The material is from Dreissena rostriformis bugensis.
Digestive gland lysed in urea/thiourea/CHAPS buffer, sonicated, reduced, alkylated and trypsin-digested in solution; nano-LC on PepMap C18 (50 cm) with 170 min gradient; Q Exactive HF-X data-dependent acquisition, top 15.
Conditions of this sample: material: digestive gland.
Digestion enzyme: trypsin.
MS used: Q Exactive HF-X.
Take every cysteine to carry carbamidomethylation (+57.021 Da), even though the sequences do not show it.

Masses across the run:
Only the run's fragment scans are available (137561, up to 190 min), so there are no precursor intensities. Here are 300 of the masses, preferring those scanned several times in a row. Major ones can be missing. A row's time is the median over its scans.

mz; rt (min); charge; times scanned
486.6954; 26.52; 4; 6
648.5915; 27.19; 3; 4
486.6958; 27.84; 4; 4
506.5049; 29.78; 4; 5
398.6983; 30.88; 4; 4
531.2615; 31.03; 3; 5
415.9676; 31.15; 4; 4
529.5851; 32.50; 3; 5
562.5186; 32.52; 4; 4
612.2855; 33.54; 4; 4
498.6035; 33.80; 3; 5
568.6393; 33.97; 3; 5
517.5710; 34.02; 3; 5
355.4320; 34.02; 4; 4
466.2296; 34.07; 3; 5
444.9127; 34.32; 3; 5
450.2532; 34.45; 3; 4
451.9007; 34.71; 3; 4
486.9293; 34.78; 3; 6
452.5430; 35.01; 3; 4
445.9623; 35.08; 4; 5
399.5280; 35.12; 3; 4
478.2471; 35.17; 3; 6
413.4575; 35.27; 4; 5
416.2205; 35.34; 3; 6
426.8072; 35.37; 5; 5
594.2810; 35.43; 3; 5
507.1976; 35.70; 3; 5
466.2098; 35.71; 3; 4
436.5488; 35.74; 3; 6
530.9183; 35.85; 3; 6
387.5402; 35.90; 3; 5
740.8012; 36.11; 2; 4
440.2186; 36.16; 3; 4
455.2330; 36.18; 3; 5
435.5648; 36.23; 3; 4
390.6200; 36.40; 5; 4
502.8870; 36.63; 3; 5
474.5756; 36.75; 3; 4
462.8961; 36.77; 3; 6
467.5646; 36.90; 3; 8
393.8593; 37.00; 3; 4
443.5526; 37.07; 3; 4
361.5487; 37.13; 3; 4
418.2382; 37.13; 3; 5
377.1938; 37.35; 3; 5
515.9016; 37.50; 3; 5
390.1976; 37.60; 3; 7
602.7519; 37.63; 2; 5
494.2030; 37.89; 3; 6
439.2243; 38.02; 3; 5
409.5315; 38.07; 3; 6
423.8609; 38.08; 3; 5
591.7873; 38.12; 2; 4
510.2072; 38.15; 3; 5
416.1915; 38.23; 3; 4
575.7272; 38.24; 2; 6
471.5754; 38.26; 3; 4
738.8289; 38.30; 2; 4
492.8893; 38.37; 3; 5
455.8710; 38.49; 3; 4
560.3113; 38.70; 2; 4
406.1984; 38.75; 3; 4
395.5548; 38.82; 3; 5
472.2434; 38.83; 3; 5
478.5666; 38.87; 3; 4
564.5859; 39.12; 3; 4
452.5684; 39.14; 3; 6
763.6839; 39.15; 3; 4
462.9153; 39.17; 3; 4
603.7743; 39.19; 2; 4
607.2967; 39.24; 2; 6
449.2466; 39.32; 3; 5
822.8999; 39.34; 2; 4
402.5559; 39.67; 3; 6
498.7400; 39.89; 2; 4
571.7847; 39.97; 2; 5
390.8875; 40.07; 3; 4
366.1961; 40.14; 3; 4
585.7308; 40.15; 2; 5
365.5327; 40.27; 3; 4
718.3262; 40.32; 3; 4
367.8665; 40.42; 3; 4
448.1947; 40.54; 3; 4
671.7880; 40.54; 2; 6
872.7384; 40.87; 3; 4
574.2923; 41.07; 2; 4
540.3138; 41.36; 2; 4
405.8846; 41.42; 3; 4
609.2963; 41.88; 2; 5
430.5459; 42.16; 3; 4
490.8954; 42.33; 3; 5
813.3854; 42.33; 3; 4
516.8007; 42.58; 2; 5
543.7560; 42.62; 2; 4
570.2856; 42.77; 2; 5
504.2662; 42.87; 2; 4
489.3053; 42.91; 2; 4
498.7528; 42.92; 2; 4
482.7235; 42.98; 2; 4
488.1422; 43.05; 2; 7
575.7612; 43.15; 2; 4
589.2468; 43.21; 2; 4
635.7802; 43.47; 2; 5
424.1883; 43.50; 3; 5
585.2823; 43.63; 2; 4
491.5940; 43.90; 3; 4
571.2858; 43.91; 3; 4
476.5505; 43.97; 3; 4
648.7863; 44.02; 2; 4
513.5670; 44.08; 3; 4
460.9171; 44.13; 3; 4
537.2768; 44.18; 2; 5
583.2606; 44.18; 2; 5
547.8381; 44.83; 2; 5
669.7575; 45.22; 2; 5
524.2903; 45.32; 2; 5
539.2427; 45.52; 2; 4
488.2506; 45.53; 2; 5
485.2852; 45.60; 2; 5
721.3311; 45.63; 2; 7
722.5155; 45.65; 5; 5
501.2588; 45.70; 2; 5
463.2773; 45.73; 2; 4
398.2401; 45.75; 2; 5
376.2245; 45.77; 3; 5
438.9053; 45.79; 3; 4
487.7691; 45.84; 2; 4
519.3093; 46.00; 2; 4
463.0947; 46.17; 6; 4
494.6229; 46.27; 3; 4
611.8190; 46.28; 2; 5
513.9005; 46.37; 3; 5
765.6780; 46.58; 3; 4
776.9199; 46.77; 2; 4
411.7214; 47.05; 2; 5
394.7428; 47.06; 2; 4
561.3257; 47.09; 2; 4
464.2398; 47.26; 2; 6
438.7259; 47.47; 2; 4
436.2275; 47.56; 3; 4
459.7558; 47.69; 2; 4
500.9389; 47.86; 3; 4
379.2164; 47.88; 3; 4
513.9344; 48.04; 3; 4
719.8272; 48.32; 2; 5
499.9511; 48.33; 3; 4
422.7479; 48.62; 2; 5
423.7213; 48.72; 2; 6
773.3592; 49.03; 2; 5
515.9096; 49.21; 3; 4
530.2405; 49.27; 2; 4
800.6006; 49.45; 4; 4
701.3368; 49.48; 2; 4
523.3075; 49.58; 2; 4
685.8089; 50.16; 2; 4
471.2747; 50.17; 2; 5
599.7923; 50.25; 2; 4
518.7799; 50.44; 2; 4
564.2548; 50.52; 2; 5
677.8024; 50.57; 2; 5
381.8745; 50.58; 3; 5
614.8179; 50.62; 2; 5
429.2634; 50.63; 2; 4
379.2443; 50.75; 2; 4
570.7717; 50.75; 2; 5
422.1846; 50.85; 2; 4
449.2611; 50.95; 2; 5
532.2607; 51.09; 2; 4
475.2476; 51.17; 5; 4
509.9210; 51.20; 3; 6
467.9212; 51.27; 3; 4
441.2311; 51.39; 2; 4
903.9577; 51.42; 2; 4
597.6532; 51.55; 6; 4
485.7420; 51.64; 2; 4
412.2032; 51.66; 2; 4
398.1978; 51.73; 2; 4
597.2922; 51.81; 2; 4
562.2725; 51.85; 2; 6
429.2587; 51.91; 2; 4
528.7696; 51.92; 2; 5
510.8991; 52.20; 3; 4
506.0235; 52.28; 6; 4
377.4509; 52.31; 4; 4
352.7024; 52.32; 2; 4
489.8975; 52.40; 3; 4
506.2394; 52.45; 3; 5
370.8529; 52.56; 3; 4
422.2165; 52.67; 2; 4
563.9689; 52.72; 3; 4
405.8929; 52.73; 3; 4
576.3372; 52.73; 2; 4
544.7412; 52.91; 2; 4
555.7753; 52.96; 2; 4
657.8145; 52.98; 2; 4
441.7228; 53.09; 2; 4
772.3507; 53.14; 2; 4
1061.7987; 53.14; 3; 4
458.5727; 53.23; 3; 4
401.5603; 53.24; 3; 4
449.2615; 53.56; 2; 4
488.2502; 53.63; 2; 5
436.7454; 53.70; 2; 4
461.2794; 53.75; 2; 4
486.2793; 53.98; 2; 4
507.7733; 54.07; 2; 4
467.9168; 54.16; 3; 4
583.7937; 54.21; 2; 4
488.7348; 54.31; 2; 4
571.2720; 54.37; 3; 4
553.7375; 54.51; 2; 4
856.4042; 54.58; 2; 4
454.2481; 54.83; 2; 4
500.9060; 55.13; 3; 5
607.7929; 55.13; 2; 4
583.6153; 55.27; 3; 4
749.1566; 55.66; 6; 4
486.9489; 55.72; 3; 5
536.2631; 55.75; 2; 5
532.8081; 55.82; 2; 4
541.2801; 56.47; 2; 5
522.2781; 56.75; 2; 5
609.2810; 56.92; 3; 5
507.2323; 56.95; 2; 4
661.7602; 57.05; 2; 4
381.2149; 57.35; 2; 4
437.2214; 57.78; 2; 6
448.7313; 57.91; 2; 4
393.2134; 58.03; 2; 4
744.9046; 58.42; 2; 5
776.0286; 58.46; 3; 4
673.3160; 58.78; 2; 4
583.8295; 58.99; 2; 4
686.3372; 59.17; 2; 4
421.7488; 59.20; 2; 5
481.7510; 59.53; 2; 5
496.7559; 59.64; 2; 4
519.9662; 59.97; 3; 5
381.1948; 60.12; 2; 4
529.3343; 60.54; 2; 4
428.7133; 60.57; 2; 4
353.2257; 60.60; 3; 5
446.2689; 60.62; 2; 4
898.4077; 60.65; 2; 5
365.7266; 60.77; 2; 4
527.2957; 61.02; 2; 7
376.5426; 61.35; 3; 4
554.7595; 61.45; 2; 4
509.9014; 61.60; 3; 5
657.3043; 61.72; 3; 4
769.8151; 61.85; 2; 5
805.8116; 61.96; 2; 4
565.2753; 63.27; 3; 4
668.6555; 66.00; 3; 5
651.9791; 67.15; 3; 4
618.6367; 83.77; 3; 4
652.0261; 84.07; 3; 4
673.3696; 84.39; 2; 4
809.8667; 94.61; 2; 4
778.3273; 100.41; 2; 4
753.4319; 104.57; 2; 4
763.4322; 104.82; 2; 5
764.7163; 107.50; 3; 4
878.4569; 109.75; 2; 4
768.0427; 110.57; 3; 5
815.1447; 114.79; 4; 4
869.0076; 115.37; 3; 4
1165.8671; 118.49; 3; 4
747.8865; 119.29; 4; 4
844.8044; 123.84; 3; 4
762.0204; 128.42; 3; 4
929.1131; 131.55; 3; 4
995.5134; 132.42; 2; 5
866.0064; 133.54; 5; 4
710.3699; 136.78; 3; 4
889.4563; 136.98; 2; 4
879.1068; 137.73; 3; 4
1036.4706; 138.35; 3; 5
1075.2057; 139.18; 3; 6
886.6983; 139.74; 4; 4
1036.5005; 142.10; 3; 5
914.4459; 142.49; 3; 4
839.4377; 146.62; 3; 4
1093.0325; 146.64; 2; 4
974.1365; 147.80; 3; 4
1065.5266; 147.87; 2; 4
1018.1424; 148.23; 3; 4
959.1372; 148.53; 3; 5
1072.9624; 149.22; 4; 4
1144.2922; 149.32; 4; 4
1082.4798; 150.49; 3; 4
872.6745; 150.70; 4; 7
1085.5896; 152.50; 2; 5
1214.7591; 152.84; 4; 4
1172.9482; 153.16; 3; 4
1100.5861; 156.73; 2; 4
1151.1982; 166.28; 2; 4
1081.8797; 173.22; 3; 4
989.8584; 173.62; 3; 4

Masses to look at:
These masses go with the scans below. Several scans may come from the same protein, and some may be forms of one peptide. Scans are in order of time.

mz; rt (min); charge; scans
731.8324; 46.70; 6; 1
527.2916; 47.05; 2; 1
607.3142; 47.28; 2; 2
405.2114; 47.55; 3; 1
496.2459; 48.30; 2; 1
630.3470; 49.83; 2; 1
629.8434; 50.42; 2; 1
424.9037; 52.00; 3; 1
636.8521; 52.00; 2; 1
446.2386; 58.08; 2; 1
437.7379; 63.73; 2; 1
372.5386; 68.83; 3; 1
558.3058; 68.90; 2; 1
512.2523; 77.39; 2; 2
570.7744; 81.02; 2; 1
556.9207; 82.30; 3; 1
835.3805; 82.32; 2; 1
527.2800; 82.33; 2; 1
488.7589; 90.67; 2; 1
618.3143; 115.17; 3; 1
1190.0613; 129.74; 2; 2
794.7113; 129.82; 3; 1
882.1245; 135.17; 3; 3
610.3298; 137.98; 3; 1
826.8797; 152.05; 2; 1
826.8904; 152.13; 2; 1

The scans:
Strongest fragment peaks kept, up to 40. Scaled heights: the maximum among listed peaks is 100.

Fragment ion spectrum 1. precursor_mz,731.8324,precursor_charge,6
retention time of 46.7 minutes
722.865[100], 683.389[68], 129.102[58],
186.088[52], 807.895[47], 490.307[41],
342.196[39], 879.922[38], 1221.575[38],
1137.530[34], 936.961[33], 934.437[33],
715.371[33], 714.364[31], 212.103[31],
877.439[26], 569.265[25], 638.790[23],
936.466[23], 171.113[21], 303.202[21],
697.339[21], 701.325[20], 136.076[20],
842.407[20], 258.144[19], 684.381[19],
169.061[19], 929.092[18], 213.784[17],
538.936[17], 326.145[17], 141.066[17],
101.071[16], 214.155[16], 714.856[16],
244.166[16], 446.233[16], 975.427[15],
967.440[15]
Interpretation: no confident match

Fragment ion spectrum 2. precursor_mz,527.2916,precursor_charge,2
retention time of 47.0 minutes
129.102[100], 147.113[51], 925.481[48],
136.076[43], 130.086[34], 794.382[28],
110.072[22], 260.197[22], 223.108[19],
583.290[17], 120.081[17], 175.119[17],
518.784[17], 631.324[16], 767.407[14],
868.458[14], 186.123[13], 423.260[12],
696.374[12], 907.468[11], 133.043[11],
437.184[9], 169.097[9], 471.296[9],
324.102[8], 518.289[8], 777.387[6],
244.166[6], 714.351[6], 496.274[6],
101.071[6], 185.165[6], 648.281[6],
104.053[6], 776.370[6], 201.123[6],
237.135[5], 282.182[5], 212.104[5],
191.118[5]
Interpretation: KGTAM[Oxidation]VFRK [tentative]; alternatively KVTCFSAIK [doubtful]
Different peptides fit this precursor.
Source protein: BEN domain-containing protein (DPMN_118291, A0A9D4GMU5, Dreissena polymorpha), if the peptide is right
Peak annotations, assuming the first:
| m/z | ion |
|---|---|
| 147.11 | y1 |
| 696.37 | y5 |
| 767.41 | y6 |
| 868.46 | y7 |
| 925.48 | y8 |
| 186.12 | b2 |
| 907.47 | b8 |
| 130.09 | y1-NH3 |
| 169.10 | b2-NH3 |
| 518.29 | prec-H2O²⁺ |
| 518.78 | prec-NH3²⁺ |
| 104.05 | imm M |
| 120.08 | imm F |

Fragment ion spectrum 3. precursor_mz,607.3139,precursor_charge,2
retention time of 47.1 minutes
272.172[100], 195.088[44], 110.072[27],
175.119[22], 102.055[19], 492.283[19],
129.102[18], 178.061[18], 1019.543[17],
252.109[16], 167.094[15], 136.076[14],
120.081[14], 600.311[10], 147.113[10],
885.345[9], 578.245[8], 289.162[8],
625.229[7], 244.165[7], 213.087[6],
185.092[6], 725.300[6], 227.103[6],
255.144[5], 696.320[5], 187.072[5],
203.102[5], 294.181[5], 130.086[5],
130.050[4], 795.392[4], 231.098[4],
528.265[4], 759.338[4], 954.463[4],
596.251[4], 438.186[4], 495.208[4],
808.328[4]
Interpretation: GHPSTIEPTFK [fairly confident]
Source protein: DUF547 domain-containing protein (DPMN_100389, A0A9D4R7E5, Dreissena polymorpha)
Peak annotations:
| m/z | ion |
|---|---|
| 147.11 | y1 |
| 294.18 | y2 |
| 492.28 | y4 |
| 1019.54 | y9 |
| 195.09 | b2 |
| 129.10 | y1-H2O |
| 130.09 | y1-NH3 |
| 167.09 | a2 |
| 528.27 | int(PSTIE) |
| 102.06 | imm E |
| 110.07 | imm H |
| 120.08 | imm F |

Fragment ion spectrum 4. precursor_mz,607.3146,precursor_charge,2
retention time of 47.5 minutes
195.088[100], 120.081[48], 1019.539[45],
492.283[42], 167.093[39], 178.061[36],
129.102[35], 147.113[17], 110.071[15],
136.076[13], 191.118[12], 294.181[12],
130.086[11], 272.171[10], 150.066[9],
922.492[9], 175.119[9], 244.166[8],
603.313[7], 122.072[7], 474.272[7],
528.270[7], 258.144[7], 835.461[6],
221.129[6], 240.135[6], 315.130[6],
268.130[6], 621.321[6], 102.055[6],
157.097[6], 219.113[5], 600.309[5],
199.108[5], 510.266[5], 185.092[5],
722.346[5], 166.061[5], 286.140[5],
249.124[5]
Same precursor as scan 3 and at about the same time. The peaks in common include that scan's b2, y1, y2, y4 and y9.
Interpretation: GHPSTIEPTFK [confident]
Source protein: DUF547 domain-containing protein (DPMN_100389, A0A9D4R7E5, Dreissena polymorpha)
Peak annotations:
| m/z | ion |
|---|---|
| 147.11 | y1 |
| 294.18 | y2 |
| 492.28 | y4 |
| 621.32 | y5 |
| 835.46 | y7 |
| 922.49 | y8 |
| 1019.54 | y9 |
| 510.27 | y9²⁺ |
| 195.09 | b2 |
| 722.35 | b7 |
| 129.10 | y1-H2O |
| 130.09 | y1-NH3 |
| 474.27 | y4-H2O |
| 603.31 | y5-H2O |
| 167.09 | a2 |
| 157.10 | int(PS-CO) |
| 185.09 | int(PS) |
| 199.11 | int(PT) |
| 221.13 | int(TF-CO) |
| 249.12 | int(TF) |
| 268.13 | int(PST-H2O) |
| 286.14 | int(PST) |
| 528.27 | int(PSTIE) |
| 102.06 | imm E |
| 110.07 | imm H |
| 120.08 | imm F |

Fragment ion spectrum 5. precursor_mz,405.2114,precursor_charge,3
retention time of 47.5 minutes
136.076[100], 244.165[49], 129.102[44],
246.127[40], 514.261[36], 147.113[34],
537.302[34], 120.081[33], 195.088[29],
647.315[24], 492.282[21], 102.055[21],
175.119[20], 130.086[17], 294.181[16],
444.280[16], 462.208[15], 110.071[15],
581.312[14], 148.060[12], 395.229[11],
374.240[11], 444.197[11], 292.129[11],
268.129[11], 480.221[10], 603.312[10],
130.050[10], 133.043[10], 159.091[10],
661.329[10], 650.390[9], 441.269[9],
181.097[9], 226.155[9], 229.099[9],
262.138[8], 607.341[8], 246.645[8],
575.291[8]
The same neutral mass as scan 3, at another charge and at about the same time. The peaks in common include that scan's b2, y1, y2 and y4.
Interpretation: GHPSTIEPTFK [confident]
Source protein: DUF547 domain-containing protein (DPMN_100389, A0A9D4R7E5, Dreissena polymorpha)
Peak annotations:
| m/z | ion |
|---|---|
| 147.11 | y1 |
| 294.18 | y2 |
| 395.23 | y3 |
| 492.28 | y4 |
| 246.65 | y4²⁺ |
| 195.09 | b2 |
| 480.22 | b5 |
| 129.10 | y1-H2O |
| 130.09 | y1-NH3 |
| 603.31 | y5-H2O |
| 462.21 | b5-H2O |
| 575.29 | b6-H2O |
| 102.06 | imm E |
| 110.07 | imm H |
| 120.08 | imm F |

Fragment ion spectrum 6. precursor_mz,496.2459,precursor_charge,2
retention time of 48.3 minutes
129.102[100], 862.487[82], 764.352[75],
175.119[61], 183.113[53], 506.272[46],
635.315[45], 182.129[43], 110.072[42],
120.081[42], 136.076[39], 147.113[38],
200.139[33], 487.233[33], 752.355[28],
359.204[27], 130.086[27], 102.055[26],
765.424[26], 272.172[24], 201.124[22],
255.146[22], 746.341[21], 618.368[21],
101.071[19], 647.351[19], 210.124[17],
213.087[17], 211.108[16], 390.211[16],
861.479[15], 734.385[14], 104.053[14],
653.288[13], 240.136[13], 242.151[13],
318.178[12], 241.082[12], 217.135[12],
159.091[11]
Interpretation: QVEEFSPR [confident]
Source protein: MCM C-terminal AAA(+) ATPase domain-containing protein (DPMN_078472, A0A9D3YRW5, Dreissena polymorpha)
Peak annotations:
| m/z | ion |
|---|---|
| 175.12 | y1 |
| 272.17 | y2 |
| 359.20 | y3 |
| 506.27 | y4 |
| 635.32 | y5 |
| 764.35 | y6 |
| 255.15 | y2-NH3 |
| 746.34 | y6-H2O |
| 210.12 | b2-H2O |
| 211.11 | b2-NH3 |
| 101.07 | a1 |
| 200.14 | a2 |
| 102.06 | imm E |
| 120.08 | imm F |

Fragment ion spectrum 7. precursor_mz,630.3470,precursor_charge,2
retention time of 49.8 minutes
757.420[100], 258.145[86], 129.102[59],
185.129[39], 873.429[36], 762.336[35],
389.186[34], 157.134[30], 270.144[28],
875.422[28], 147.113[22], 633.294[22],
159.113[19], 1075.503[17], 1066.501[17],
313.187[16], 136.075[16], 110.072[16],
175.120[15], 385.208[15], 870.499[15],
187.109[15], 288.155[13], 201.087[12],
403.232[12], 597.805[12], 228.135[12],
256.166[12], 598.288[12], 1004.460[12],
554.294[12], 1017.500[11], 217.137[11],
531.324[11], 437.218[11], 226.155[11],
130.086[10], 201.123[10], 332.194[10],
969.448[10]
Interpretation: SGLMIPEKAQGK isolated at M+1 [confident]
Source protein: 10 kDa heat shock protein, mitochondrial (DPMN_062055, A0A9D4HJ05, Dreissena polymorpha)
Peak annotations:
| m/z | ion |
|---|---|
| 147.11 | y1 |
| 332.19 | y3 |
| 403.23 | y4 |
| 531.32 | y5 |
| 757.42 | y7 |
| 870.50 | y8 |
| 258.15 | b3 |
| 389.19 | b4 |
| 129.10 | y1-H2O |
| 130.09 | y1-NH3 |
| 187.11 | y2-NH3 |
| 554.29 | int(PEKAQ) |

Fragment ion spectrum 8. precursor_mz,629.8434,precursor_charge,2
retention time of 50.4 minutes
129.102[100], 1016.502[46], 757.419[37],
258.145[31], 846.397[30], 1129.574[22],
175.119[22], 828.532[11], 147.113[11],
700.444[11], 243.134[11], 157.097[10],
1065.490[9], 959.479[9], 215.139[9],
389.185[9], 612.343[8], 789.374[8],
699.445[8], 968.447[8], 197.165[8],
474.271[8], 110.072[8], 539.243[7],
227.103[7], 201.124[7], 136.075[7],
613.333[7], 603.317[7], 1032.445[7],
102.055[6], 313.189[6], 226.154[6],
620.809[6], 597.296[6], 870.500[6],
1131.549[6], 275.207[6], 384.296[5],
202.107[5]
Interpretation: SGLMIPEKAQGK [fairly confident]
Source protein: 10 kDa heat shock protein, mitochondrial (DPMN_062055, A0A9D4HJ05, Dreissena polymorpha)
Peak annotations:
| m/z | ion |
|---|---|
| 147.11 | y1 |
| 757.42 | y7 |
| 870.50 | y8 |
| 258.15 | b3 |
| 389.19 | b4 |
| 129.10 | y1-H2O |
| 102.06 | imm E |
Probably co-isolated: KLGLGGEEVAER, charge 2, m/z 629.35; its peaks: y1 175.12, y7 789.37, y8 846.40, y9 959.48, y10 1016.50

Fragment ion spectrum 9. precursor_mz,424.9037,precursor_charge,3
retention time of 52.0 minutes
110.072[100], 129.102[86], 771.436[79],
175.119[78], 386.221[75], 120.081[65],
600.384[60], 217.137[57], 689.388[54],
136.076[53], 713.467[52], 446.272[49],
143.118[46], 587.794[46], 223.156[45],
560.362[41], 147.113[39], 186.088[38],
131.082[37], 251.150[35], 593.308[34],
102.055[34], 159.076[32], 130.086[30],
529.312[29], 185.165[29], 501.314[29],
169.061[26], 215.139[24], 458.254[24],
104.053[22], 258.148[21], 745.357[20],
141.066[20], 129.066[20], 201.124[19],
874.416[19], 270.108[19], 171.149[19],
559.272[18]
Interpretation: SGLMIPE[Methyl]KAQGK [doubtful]; alternatively SGLMIPEK[Methyl]AQGK [doubtful]
Same sequence; the site is what is uncertain.
Source protein: 10 kDa heat shock protein, mitochondrial (DPMN_062055, A0A9D4HJ05, Dreissena polymorpha), if the peptide is right
Peak annotations, assuming the first:
| m/z | ion |
|---|---|
| 147.11 | y1 |
| 771.44 | y7 |
| 386.22 | y7²⁺ |
| 258.15 | b3 |
| 129.10 | y1-H2O |
| 130.09 | y1-NH3 |
| 104.05 | imm M |

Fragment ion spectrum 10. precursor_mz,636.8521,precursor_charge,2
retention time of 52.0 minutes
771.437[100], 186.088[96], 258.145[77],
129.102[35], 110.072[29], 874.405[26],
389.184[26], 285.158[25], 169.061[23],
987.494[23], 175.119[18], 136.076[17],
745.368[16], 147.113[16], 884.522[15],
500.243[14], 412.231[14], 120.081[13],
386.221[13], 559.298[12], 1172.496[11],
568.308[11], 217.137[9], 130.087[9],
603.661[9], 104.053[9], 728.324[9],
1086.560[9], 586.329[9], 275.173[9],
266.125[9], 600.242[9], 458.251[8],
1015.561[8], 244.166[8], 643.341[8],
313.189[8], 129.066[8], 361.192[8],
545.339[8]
Interpretation: SGLMIPEK[Methyl]AQGK [doubtful]
Source protein: 10 kDa heat shock protein, mitochondrial (DPMN_062055, A0A9D4HJ05, Dreissena polymorpha), if the peptide is right
Peak annotations:
| m/z | ion |
|---|---|
| 147.11 | y1 |
| 545.34 | y5 |
| 771.44 | y7 |
| 386.22 | y7²⁺ |
| 884.52 | y8 |
| 1015.56 | y9 |
| 258.15 | b3 |
| 389.18 | b4 |
| 129.10 | y1-H2O |
| 130.09 | y1-NH3 |
| 361.19 | a4 |
| 568.31 | int(PEK[Methyl]AQ) |
| 104.05 | imm M |

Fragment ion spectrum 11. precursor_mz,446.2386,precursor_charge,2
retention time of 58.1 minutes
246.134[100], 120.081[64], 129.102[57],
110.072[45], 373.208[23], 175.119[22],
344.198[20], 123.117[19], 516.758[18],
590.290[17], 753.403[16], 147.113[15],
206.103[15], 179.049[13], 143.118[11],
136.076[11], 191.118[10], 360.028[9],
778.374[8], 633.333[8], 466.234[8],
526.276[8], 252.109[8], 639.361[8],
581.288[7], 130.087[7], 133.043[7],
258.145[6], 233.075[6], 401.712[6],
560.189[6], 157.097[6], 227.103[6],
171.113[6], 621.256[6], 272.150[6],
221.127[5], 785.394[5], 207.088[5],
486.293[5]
Interpretation: SGLM[Oxidation]IPEK isolated at M+1 [leaning]
Source protein: 10 kDa heat shock protein, mitochondrial (DPMN_062055, A0A9D4HJ05, Dreissena polymorpha), if the peptide is right
Peak annotations:
| m/z | ion |
|---|---|
| 147.11 | y1 |
| 373.21 | y3 |
| 486.29 | y4 |
| 633.33 | y5 |
| 258.15 | b3 |
| 129.10 | y1-H2O |
| 130.09 | y1-NH3 |

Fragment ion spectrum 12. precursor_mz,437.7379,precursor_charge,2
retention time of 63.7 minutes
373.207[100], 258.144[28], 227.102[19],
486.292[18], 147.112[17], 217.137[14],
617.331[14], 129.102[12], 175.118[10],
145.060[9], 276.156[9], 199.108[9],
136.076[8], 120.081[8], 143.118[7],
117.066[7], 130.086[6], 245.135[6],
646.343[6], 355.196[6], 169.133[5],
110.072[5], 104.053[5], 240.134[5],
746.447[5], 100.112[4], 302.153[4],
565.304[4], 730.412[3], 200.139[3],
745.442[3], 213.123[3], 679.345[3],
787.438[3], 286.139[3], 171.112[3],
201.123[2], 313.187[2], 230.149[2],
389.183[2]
Compared with scan 8, this peptide measures about 384.21 Da lighter. Shared peaks include scan 8's b3, b4 and y1. Shifted by that mass: scan 8's y7 to 373.21 (y3 here), y8 to 486.29 (y4 here).
Interpretation: SGLMIPEK [confident]
Source protein: 10 kDa heat shock protein, mitochondrial (DPMN_062055, A0A9D4HJ05, Dreissena polymorpha)
Peak annotations:
| m/z | ion |
|---|---|
| 147.11 | y1 |
| 276.16 | y2 |
| 373.21 | y3 |
| 486.29 | y4 |
| 617.33 | y5 |
| 730.41 | y6 |
| 787.44 | y7 |
| 145.06 | b2 |
| 258.14 | b3 |
| 389.18 | b4 |
| 129.10 | y1-H2O |
| 130.09 | y1-NH3 |
| 355.20 | y3-H2O |
| 240.13 | b3-H2O |
| 117.07 | a2 |
| 230.15 | a3 |
| 143.12 | int(GL-CO) |
| 171.11 | int(GL) |
| 199.11 | int(PE-CO) |
| 227.10 | int(PE) |
| 302.15 | int(GLM) |
| 104.05 | imm M |

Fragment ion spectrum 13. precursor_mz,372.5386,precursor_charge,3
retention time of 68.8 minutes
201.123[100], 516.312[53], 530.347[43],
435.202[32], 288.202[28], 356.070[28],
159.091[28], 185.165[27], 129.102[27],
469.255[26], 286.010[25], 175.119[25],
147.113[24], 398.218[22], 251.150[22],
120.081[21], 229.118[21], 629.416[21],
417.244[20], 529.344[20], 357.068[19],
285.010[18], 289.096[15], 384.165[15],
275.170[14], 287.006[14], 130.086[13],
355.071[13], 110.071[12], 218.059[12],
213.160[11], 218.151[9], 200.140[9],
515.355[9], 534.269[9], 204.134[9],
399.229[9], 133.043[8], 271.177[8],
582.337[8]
Interpretation: IHFALVCGAK [confident]
Source protein: DUF547 domain-containing protein (DPMN_100389, A0A9D4R7E5, Dreissena polymorpha)
Peak annotations:
| m/z | ion |
|---|---|
| 147.11 | y1 |
| 218.15 | y2 |
| 275.17 | y3 |
| 435.20 | y4 |
| 534.27 | y5 |
| 251.15 | b2 |
| 398.22 | b3 |
| 469.26 | b4 |
| 582.34 | b5 |
| 129.10 | y1-H2O |
| 130.09 | y1-NH3 |
| 200.14 | y2-H2O |
| 201.12 | y2-NH3 |
| 289.10 | int(CGA) |
| 110.07 | imm H |
| 120.08 | imm F |
| 133.04 | imm C(cam) |

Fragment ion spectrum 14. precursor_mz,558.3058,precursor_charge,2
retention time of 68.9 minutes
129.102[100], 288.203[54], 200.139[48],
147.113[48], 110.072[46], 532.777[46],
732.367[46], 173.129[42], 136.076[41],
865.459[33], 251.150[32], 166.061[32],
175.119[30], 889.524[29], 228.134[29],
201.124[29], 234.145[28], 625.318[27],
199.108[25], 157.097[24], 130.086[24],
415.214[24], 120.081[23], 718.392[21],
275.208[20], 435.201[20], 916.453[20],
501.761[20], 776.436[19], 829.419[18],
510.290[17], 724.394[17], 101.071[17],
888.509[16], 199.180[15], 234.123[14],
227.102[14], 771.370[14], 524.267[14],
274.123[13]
The same neutral mass as scan 13, at another charge and at about the same time. Recurring here: scan 13's b2, y1 and y4.
Interpretation: IHFALVCGAK [confident]
Source protein: DUF547 domain-containing protein (DPMN_100389, A0A9D4R7E5, Dreissena polymorpha)
Peak annotations:
| m/z | ion |
|---|---|
| 147.11 | y1 |
| 435.20 | y4 |
| 718.39 | y7 |
| 865.46 | y8 |
| 501.76 | y9²⁺ |
| 251.15 | b2 |
| 129.10 | y1-H2O |
| 130.09 | y1-NH3 |
| 200.14 | y2-H2O |
| 201.12 | y2-NH3 |
| 110.07 | imm H |
| 120.08 | imm F |

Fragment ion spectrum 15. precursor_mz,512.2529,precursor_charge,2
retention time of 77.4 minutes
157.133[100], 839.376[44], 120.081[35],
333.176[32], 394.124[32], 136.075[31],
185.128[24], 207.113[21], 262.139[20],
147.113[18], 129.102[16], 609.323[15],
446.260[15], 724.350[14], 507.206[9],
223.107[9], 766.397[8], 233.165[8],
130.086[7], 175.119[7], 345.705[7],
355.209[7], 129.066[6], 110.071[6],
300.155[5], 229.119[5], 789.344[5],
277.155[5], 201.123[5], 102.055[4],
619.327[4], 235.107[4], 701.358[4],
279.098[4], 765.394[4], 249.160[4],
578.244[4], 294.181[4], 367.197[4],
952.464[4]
Interpretation: ALDDYLADK [confident]
Source protein: Elongation factor 1-beta (DPMN_048527, A0A9D4DBS4, Dreissena polymorpha)
Peak annotations:
| m/z | ion |
|---|---|
| 147.11 | y1 |
| 262.14 | y2 |
| 333.18 | y3 |
| 446.26 | y4 |
| 609.32 | y5 |
| 724.35 | y6 |
| 839.38 | y7 |
| 952.46 | y8 |
| 185.13 | b2 |
| 300.16 | b3 |
| 578.24 | b5 |
| 129.10 | y1-H2O |
| 130.09 | y1-NH3 |
| 157.13 | a2 |
| 201.12 | int(LD-CO) |
| 229.12 | int(LD) |
| 249.16 | int(YL-CO) |
| 277.16 | int(YL) |
| 279.10 | int(DY) |
| 394.12 | int(DDY) |
| 507.21 | int(LDDY) |
| 136.08 | imm Y |

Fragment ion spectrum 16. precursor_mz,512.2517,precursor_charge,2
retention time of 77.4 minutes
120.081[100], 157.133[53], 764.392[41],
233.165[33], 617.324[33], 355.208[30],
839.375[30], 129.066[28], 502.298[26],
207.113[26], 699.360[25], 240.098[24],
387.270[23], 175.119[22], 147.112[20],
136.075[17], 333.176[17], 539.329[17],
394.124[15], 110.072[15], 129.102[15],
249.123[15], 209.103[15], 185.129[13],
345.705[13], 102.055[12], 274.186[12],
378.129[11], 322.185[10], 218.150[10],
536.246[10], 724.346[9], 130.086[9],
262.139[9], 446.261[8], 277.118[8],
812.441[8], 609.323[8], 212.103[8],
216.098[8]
Same precursor as scan 15 and at about the same time. The peaks in common include scan 15's b2, y1, y2, y3, y4, y5, y6 and y7.
Interpretation: ALDDYLADK [confident]
Source protein: Elongation factor 1-beta (DPMN_048527, A0A9D4DBS4, Dreissena polymorpha)
Peak annotations:
| m/z | ion |
|---|---|
| 147.11 | y1 |
| 262.14 | y2 |
| 333.18 | y3 |
| 446.26 | y4 |
| 609.32 | y5 |
| 724.35 | y6 |
| 839.38 | y7 |
| 185.13 | b2 |
| 129.10 | y1-H2O |
| 130.09 | y1-NH3 |
| 157.13 | a2 |
| 394.12 | int(DDY) |
| 136.08 | imm Y |

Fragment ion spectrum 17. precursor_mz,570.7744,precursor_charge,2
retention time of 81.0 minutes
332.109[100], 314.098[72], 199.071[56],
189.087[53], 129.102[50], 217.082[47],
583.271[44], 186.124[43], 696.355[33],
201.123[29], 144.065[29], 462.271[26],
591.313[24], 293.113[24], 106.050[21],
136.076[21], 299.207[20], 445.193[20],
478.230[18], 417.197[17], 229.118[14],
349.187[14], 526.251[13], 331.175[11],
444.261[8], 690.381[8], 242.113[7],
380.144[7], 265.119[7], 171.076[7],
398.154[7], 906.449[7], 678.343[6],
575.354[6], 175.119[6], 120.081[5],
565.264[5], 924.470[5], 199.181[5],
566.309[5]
Interpretation: DTDILGKYES [confident]
Source protein: 10 kDa heat shock protein, mitochondrial (DPMN_062055, A0A9D4HJ05, Dreissena polymorpha)
Peak annotations:
| m/z | ion |
|---|---|
| 106.05 | y1 |
| 398.15 | y3 |
| 526.25 | y4 |
| 583.27 | y5 |
| 696.36 | y6 |
| 924.47 | y8 |
| 217.08 | b2 |
| 332.11 | b3 |
| 445.19 | b4 |
| 906.45 | b8 |
| 380.14 | y3-H2O |
| 565.26 | y5-H2O |
| 678.34 | y6-H2O |
| 199.07 | b2-H2O |
| 314.10 | b3-H2O |
| 189.09 | a2 |
| 417.20 | a4 |
| 186.12 | int(GK) |
| 201.12 | int(DI-CO) |
| 229.12 | int(DI) |
| 265.12 | int(YE-CO) |
| 293.11 | int(YE) |
| 299.21 | int(LGK) |
| 349.19 | int(GKY) |
| 462.27 | int(LGKY) |
| 478.23 | int(GKYE) |
| 136.08 | imm Y |

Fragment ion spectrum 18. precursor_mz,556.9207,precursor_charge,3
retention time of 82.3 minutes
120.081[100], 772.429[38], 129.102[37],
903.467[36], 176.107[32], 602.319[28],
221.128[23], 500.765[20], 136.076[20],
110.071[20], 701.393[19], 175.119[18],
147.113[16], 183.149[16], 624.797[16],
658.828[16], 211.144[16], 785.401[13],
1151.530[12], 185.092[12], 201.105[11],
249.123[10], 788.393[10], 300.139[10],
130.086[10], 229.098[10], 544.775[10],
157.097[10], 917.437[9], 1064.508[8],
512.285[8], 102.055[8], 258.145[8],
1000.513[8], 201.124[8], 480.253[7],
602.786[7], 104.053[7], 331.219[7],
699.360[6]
Interpretation: FTGDPSFEFEHVEK [confident]
Source protein: Radial spoke head protein 9 homolog (DPMN_097454, A0A9D4R6D7, Dreissena polymorpha)
Peak annotations:
| m/z | ion |
|---|---|
| 147.11 | y1 |
| 512.29 | y4 |
| 788.39 | y6 |
| 917.44 | y7 |
| 1064.51 | y8 |
| 1151.53 | y9 |
| 624.80 | y10²⁺ |
| 249.12 | b2 |
| 129.10 | y1-H2O |
| 130.09 | y1-NH3 |
| 258.15 | y2-H2O |
| 221.13 | a2 |
| 102.06 | imm E |
| 110.07 | imm H |
| 120.08 | imm F |

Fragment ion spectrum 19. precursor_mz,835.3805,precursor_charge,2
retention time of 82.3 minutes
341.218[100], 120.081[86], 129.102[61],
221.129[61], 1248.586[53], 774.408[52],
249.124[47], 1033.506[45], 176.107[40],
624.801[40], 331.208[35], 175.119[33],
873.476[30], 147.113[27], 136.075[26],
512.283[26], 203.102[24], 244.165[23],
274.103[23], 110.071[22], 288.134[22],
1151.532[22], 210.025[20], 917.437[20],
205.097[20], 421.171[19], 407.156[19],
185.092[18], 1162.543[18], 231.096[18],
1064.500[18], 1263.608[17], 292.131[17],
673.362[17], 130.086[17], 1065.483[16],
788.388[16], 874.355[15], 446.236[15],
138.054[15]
Interpretation: FTGDPSFEFEHVEK isolated at M+1 [confident]
Source protein: Radial spoke head protein 9 homolog (DPMN_097454, A0A9D4R6D7, Dreissena polymorpha)
Peak annotations:
| m/z | ion |
|---|---|
| 147.11 | y1 |
| 512.28 | y4 |
| 788.39 | y6 |
| 917.44 | y7 |
| 1064.50 | y8 |
| 1151.53 | y9 |
| 1248.59 | y10 |
| 624.80 | y10²⁺ |
| 249.12 | b2 |
| 421.17 | b4 |
| 129.10 | y1-H2O |
| 130.09 | y1-NH3 |
| 288.13 | b3-H2O |
| 221.13 | a2 |
| 185.09 | int(PS) |
| 274.10 | int(TGD) |
| 110.07 | imm H |
| 120.08 | imm F |

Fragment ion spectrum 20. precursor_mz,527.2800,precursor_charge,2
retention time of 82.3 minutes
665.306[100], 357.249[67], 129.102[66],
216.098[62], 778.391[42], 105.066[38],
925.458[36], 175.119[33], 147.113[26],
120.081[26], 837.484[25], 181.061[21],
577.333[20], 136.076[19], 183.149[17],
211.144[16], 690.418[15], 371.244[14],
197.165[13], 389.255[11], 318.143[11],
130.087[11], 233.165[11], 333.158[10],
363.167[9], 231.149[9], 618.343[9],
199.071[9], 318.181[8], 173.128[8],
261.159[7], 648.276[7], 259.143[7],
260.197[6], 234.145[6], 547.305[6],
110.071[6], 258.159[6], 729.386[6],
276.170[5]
Interpretation: KFLPMFDR [confident]
Source protein: 10 kDa heat shock protein, mitochondrial (DPMN_062055, A0A9D4HJ05, Dreissena polymorpha)
Peak annotations:
| m/z | ion |
|---|---|
| 175.12 | y1 |
| 665.31 | y5 |
| 333.16 | y5²⁺ |
| 778.39 | y6 |
| 925.46 | y7 |
| 276.17 | b2 |
| 389.26 | b3 |
| 648.28 | y5-NH3 |
| 258.16 | b2-H2O |
| 259.14 | b2-NH3 |
| 371.24 | b3-H2O |
| 120.08 | imm F |

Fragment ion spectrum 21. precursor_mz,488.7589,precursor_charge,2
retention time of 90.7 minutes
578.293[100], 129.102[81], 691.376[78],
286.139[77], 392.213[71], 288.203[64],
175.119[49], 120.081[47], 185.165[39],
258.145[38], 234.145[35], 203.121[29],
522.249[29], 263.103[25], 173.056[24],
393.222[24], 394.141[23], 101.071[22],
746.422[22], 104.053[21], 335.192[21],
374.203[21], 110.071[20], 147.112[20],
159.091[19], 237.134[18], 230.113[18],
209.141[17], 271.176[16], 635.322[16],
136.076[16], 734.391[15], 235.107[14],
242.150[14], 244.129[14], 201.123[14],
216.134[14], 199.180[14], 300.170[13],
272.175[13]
Interpretation: DGLLWGTSK [confident]
Source protein: Elongation factor 1-beta (DPMN_048527, A0A9D4DBS4, Dreissena polymorpha)
Peak annotations:
| m/z | ion |
|---|---|
| 147.11 | y1 |
| 234.15 | y2 |
| 335.19 | y3 |
| 392.21 | y4 |
| 578.29 | y5 |
| 691.38 | y6 |
| 173.06 | b2 |
| 286.14 | b3 |
| 129.10 | y1-H2O |
| 216.13 | y2-H2O |
| 374.20 | y4-H2O |
| 258.15 | a3 |
| 272.18 | int(LW-CO) |
| 300.17 | int(LW) |
| 159.09 | imm W |

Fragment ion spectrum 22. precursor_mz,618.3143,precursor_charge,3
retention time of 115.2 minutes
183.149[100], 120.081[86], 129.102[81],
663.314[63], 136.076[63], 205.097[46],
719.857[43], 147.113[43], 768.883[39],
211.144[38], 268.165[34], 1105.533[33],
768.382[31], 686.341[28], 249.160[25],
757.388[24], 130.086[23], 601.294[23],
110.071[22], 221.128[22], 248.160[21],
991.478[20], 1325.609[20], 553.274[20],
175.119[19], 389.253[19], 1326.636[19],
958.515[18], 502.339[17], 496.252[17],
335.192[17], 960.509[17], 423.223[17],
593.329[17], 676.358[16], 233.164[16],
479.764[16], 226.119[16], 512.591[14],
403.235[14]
Interpretation: unidentified

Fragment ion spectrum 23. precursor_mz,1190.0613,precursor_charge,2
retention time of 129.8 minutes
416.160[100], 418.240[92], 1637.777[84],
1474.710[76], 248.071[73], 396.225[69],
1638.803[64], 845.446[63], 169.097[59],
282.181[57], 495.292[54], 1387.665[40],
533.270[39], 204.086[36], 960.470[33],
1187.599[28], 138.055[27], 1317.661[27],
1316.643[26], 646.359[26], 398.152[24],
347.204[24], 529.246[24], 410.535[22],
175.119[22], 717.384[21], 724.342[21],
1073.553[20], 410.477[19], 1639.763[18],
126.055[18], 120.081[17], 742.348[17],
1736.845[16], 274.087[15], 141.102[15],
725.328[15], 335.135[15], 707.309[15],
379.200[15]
Interpretation: SCPAINVYSAENLDQALDAATR [confident]
Source protein: DUF547 domain-containing protein (DPMN_100389, A0A9D4R7E5, Dreissena polymorpha)
Peak annotations:
| m/z | ion |
|---|---|
| 175.12 | y1 |
| 347.20 | y3 |
| 418.24 | y4 |
| 533.27 | y5 |
| 646.36 | y6 |
| 717.38 | y7 |
| 845.45 | y8 |
| 960.47 | y9 |
| 1073.55 | y10 |
| 1187.60 | y11 |
| 1316.64 | y12 |
| 1387.67 | y13 |
| 1474.71 | y14 |
| 1637.78 | y15 |
| 1736.85 | y16 |
| 248.07 | b2 |
| 416.16 | b4 |
| 529.25 | b5 |
| 742.35 | b7 |
| 398.15 | b4-H2O |
| 724.34 | b7-H2O |
| 725.33 | b7-NH3 |
| 141.10 | int(PA-CO) |
| 169.10 | int(PA) |
| 282.18 | int(PAI) |
| 396.23 | int(PAIN) |
| 495.29 | int(PAINV) |

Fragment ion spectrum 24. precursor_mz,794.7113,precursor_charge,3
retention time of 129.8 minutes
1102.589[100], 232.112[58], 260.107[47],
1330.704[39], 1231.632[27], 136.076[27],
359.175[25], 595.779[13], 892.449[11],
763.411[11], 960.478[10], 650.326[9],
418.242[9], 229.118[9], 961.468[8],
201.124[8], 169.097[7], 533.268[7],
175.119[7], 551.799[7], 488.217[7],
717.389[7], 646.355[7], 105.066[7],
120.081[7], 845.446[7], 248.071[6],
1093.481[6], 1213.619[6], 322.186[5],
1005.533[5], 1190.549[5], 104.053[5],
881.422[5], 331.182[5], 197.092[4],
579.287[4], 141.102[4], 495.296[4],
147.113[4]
Interpretation: SCPAINVYSAEN[Deamidated]LDQALDAATR isolated at M+2 [tentative]; alternatively SCPAIN[Deamidated]VYSAENLDQALDAATR isolated at M+2 [doubtful]; alternatively SCPAINVYSAENLDQALDAATR isolated at M+3 [doubtful]
The 1 Da shift has two readings: isotope or deamidation.
Source protein: DUF547 domain-containing protein (DPMN_100389, A0A9D4R7E5, Dreissena polymorpha)
Peak annotations, assuming the first:
| m/z | ion |
|---|---|
| 175.12 | y1 |
| 418.24 | y4 |
| 533.27 | y5 |
| 646.36 | y6 |
| 717.39 | y7 |
| 845.45 | y8 |
| 960.48 | y9 |
| 248.07 | b2 |
| 136.08 | imm Y |

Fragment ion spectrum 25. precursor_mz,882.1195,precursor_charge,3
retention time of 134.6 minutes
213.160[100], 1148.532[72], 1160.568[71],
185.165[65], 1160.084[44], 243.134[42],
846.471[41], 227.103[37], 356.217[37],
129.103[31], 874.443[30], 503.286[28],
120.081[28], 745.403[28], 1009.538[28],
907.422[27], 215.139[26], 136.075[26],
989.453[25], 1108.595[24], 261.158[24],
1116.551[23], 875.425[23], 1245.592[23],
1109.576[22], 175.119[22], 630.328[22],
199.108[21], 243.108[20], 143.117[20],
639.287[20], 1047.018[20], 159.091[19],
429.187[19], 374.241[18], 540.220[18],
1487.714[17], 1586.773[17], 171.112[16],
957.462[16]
Interpretation: none found

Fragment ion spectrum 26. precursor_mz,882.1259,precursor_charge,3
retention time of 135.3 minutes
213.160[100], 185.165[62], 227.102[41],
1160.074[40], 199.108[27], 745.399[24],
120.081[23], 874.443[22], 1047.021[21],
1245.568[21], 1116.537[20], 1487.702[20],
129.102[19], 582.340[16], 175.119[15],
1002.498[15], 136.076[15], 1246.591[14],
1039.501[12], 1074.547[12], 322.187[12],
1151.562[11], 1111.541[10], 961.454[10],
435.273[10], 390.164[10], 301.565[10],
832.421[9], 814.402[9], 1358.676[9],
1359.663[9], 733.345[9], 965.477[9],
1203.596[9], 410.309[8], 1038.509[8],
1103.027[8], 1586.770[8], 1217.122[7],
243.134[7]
Interpretation: unidentified

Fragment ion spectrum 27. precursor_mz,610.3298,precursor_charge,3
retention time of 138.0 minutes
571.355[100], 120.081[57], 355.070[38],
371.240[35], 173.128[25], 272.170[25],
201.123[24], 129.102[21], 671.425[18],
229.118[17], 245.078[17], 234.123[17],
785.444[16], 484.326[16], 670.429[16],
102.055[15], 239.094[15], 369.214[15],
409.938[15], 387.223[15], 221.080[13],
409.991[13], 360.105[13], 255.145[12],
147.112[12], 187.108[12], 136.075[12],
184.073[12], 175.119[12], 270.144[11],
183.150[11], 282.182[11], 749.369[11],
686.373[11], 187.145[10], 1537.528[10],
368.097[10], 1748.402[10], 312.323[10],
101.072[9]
Interpretation: LSSVIADIDEDVSIVPR isolated at M+1 [confident]
Source protein: Radial spoke head protein 9 homolog (DPMN_097454, A0A9D4R6D7, Dreissena polymorpha)
Peak annotations:
| m/z | ion |
|---|---|
| 175.12 | y1 |
| 272.17 | y2 |
| 371.24 | y3 |
| 484.33 | y4 |
| 670.43 | y6 |
| 785.44 | y7 |
| 201.12 | b2 |
| 387.22 | b4 |
| 686.37 | b7 |
| 255.15 | y2-NH3 |
| 270.14 | b3-H2O |
| 369.21 | b4-H2O |
| 173.13 | a2 |
| 187.11 | int(SV) |
| 229.12 | int(DI) |
| 245.08 | int(DE) |
| 360.11 | int(DED) |
| 102.06 | imm E |

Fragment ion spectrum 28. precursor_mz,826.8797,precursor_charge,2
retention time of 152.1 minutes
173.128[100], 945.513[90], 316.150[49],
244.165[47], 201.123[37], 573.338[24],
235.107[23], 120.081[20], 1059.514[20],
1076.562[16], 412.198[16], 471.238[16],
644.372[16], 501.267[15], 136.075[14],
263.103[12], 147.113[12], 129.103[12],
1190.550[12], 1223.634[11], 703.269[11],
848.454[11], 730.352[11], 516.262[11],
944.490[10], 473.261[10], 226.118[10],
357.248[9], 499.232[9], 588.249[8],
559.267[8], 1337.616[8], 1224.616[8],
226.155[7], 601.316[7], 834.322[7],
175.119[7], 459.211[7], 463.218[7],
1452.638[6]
Interpretation: SIDFMDTLEEDIPK [fairly confident]
Source protein: Radial spoke head protein 9 homolog (DPMN_097454, A0A9D4R6D7, Dreissena polymorpha)
Peak annotations:
| m/z | ion |
|---|---|
| 147.11 | y1 |
| 244.17 | y2 |
| 357.25 | y3 |
| 601.32 | y5 |
| 730.35 | y6 |
| 944.49 | y8 |
| 1059.51 | y9 |
| 1190.55 | y10 |
| 1337.62 | y11 |
| 1452.64 | y12 |
| 201.12 | b2 |
| 316.15 | b3 |
| 463.22 | b4 |
| 129.10 | y1-H2O |
| 226.16 | y2-H2O |
| 173.13 | a2 |
| 235.11 | int(DF-CO) |
| 263.10 | int(DF) |
| 120.08 | imm F |

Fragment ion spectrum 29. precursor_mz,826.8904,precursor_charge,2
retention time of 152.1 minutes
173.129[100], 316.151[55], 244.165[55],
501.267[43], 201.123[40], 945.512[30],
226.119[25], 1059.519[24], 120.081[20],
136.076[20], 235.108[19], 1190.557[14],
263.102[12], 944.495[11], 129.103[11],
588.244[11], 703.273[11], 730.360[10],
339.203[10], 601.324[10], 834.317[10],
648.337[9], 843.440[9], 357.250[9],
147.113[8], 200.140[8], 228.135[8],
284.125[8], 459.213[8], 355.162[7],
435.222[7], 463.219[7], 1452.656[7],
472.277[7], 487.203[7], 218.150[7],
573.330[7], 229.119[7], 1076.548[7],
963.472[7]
Same precursor as scan 28 and at about the same time. Shared peaks include scan 28's y2, y3, y5, y6, y8, y9, y10 and y12.
Interpretation: SIDFMDTLEEDIPK [confident]
Source protein: Radial spoke head protein 9 homolog (DPMN_097454, A0A9D4R6D7, Dreissena polymorpha)
Peak annotations:
| m/z | ion |
|---|---|
| 147.11 | y1 |
| 244.17 | y2 |
| 357.25 | y3 |
| 472.28 | y4 |
| 601.32 | y5 |
| 730.36 | y6 |
| 843.44 | y7 |
| 944.50 | y8 |
| 1059.52 | y9 |
| 1190.56 | y10 |
| 1452.66 | y12 |
| 201.12 | b2 |
| 316.15 | b3 |
| 463.22 | b4 |
| 129.10 | y1-H2O |
| 173.13 | a2 |
| 435.22 | a4 |
| 229.12 | int(ID) |
| 235.11 | int(DF-CO) |
| 263.10 | int(DF) |
| 487.20 | int(LEED) |
| 120.08 | imm F |

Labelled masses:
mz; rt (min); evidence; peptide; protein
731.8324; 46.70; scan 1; unknown; -
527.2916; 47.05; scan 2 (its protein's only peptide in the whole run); KGTAM[Oxidation]VFRK (only a guess); BEN domain-containing protein (A0A9D4GMU5), if the peptide is right (rests on one peptide)
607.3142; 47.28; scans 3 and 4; GHPSTIEPTFK; DUF547 domain-containing protein (A0A9D4R7E5)
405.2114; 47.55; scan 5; GHPSTIEPTFK; DUF547 domain-containing protein (A0A9D4R7E5)
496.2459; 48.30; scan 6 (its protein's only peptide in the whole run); QVEEFSPR; MCM C-terminal AAA(+) ATPase domain-containing protein (A0A9D3YRW5) (rests on one peptide)
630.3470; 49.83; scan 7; SGLMIPEKAQGK isolated at M+1; 10 kDa heat shock protein, mitochondrial (A0A9D4HJ05)
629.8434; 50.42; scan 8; SGLMIPEKAQGK; 10 kDa heat shock protein, mitochondrial (A0A9D4HJ05)
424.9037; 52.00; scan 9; SGLMIPE[Methyl]KAQGK (only a guess); 10 kDa heat shock protein, mitochondrial (A0A9D4HJ05), if the peptide is right
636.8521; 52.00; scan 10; SGLMIPEK[Methyl]AQGK (only a guess); 10 kDa heat shock protein, mitochondrial (A0A9D4HJ05), if the peptide is right
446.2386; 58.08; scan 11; SGLM[Oxidation]IPEK isolated at M+1 (uncertain); 10 kDa heat shock protein, mitochondrial (A0A9D4HJ05), if the peptide is right
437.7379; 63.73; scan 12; SGLMIPEK; 10 kDa heat shock protein, mitochondrial (A0A9D4HJ05)
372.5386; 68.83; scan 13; IHFALVCGAK; DUF547 domain-containing protein (A0A9D4R7E5)
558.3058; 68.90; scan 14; IHFALVCGAK; DUF547 domain-containing protein (A0A9D4R7E5)
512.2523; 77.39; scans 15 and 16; ALDDYLADK; Elongation factor 1-beta (A0A9D4DBS4)
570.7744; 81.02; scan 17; DTDILGKYES; 10 kDa heat shock protein, mitochondrial (A0A9D4HJ05)
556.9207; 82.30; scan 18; FTGDPSFEFEHVEK; Radial spoke head protein 9 homolog (A0A9D4R6D7)
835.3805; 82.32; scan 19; FTGDPSFEFEHVEK isolated at M+1; Radial spoke head protein 9 homolog (A0A9D4R6D7)
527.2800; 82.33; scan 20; KFLPMFDR; 10 kDa heat shock protein, mitochondrial (A0A9D4HJ05)
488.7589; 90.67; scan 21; DGLLWGTSK; Elongation factor 1-beta (A0A9D4DBS4)
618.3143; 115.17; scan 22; unknown; -
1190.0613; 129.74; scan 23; SCPAINVYSAENLDQALDAATR; DUF547 domain-containing protein (A0A9D4R7E5)
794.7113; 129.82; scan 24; SCPAINVYSAEN[Deamidated]LDQALDAATR isolated at M+2 (uncertain); DUF547 domain-containing protein (A0A9D4R7E5)
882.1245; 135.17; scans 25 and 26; unknown; -
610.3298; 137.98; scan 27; LSSVIADIDEDVSIVPR isolated at M+1; Radial spoke head protein 9 homolog (A0A9D4R6D7)
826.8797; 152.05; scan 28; SIDFMDTLEEDIPK; Radial spoke head protein 9 homolog (A0A9D4R6D7)
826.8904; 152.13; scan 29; SIDFMDTLEEDIPK; Radial spoke head protein 9 homolog (A0A9D4R6D7)

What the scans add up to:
- Scans 3, 4, 5, 13, 14, 23 and 24: 3 peptides of DUF547 domain-containing protein (DPMN_100389, A0A9D4R7E5, Dreissena polymorpha). These scans cover residues 144-154 and 171-202 of its 303 residues.
- Scans 7, 8, 12, 17 and 20: 4 peptides of 10 kDa heat shock protein, mitochondrial (DPMN_062055, A0A9D4HJ05, Dreissena polymorpha). These scans cover residues 7-14, 28-39 and 92-101 of its 101 residues. Scans 9, 10 and 11 may belong here too.
- Scans 15, 16 and 21: 2 peptides of Elongation factor 1-beta (DPMN_048527, A0A9D4DBS4, Dreissena polymorpha). These scans cover residues 14-22 and 162-170 of its 219 residues.
- Scans 18, 19, 27, 28 and 29: 3 peptides of Radial spoke head protein 9 homolog (DPMN_097454, A0A9D4R6D7, Dreissena polymorpha). These scans cover residues 103-116, 140-156 and 210-223 of its 276 residues.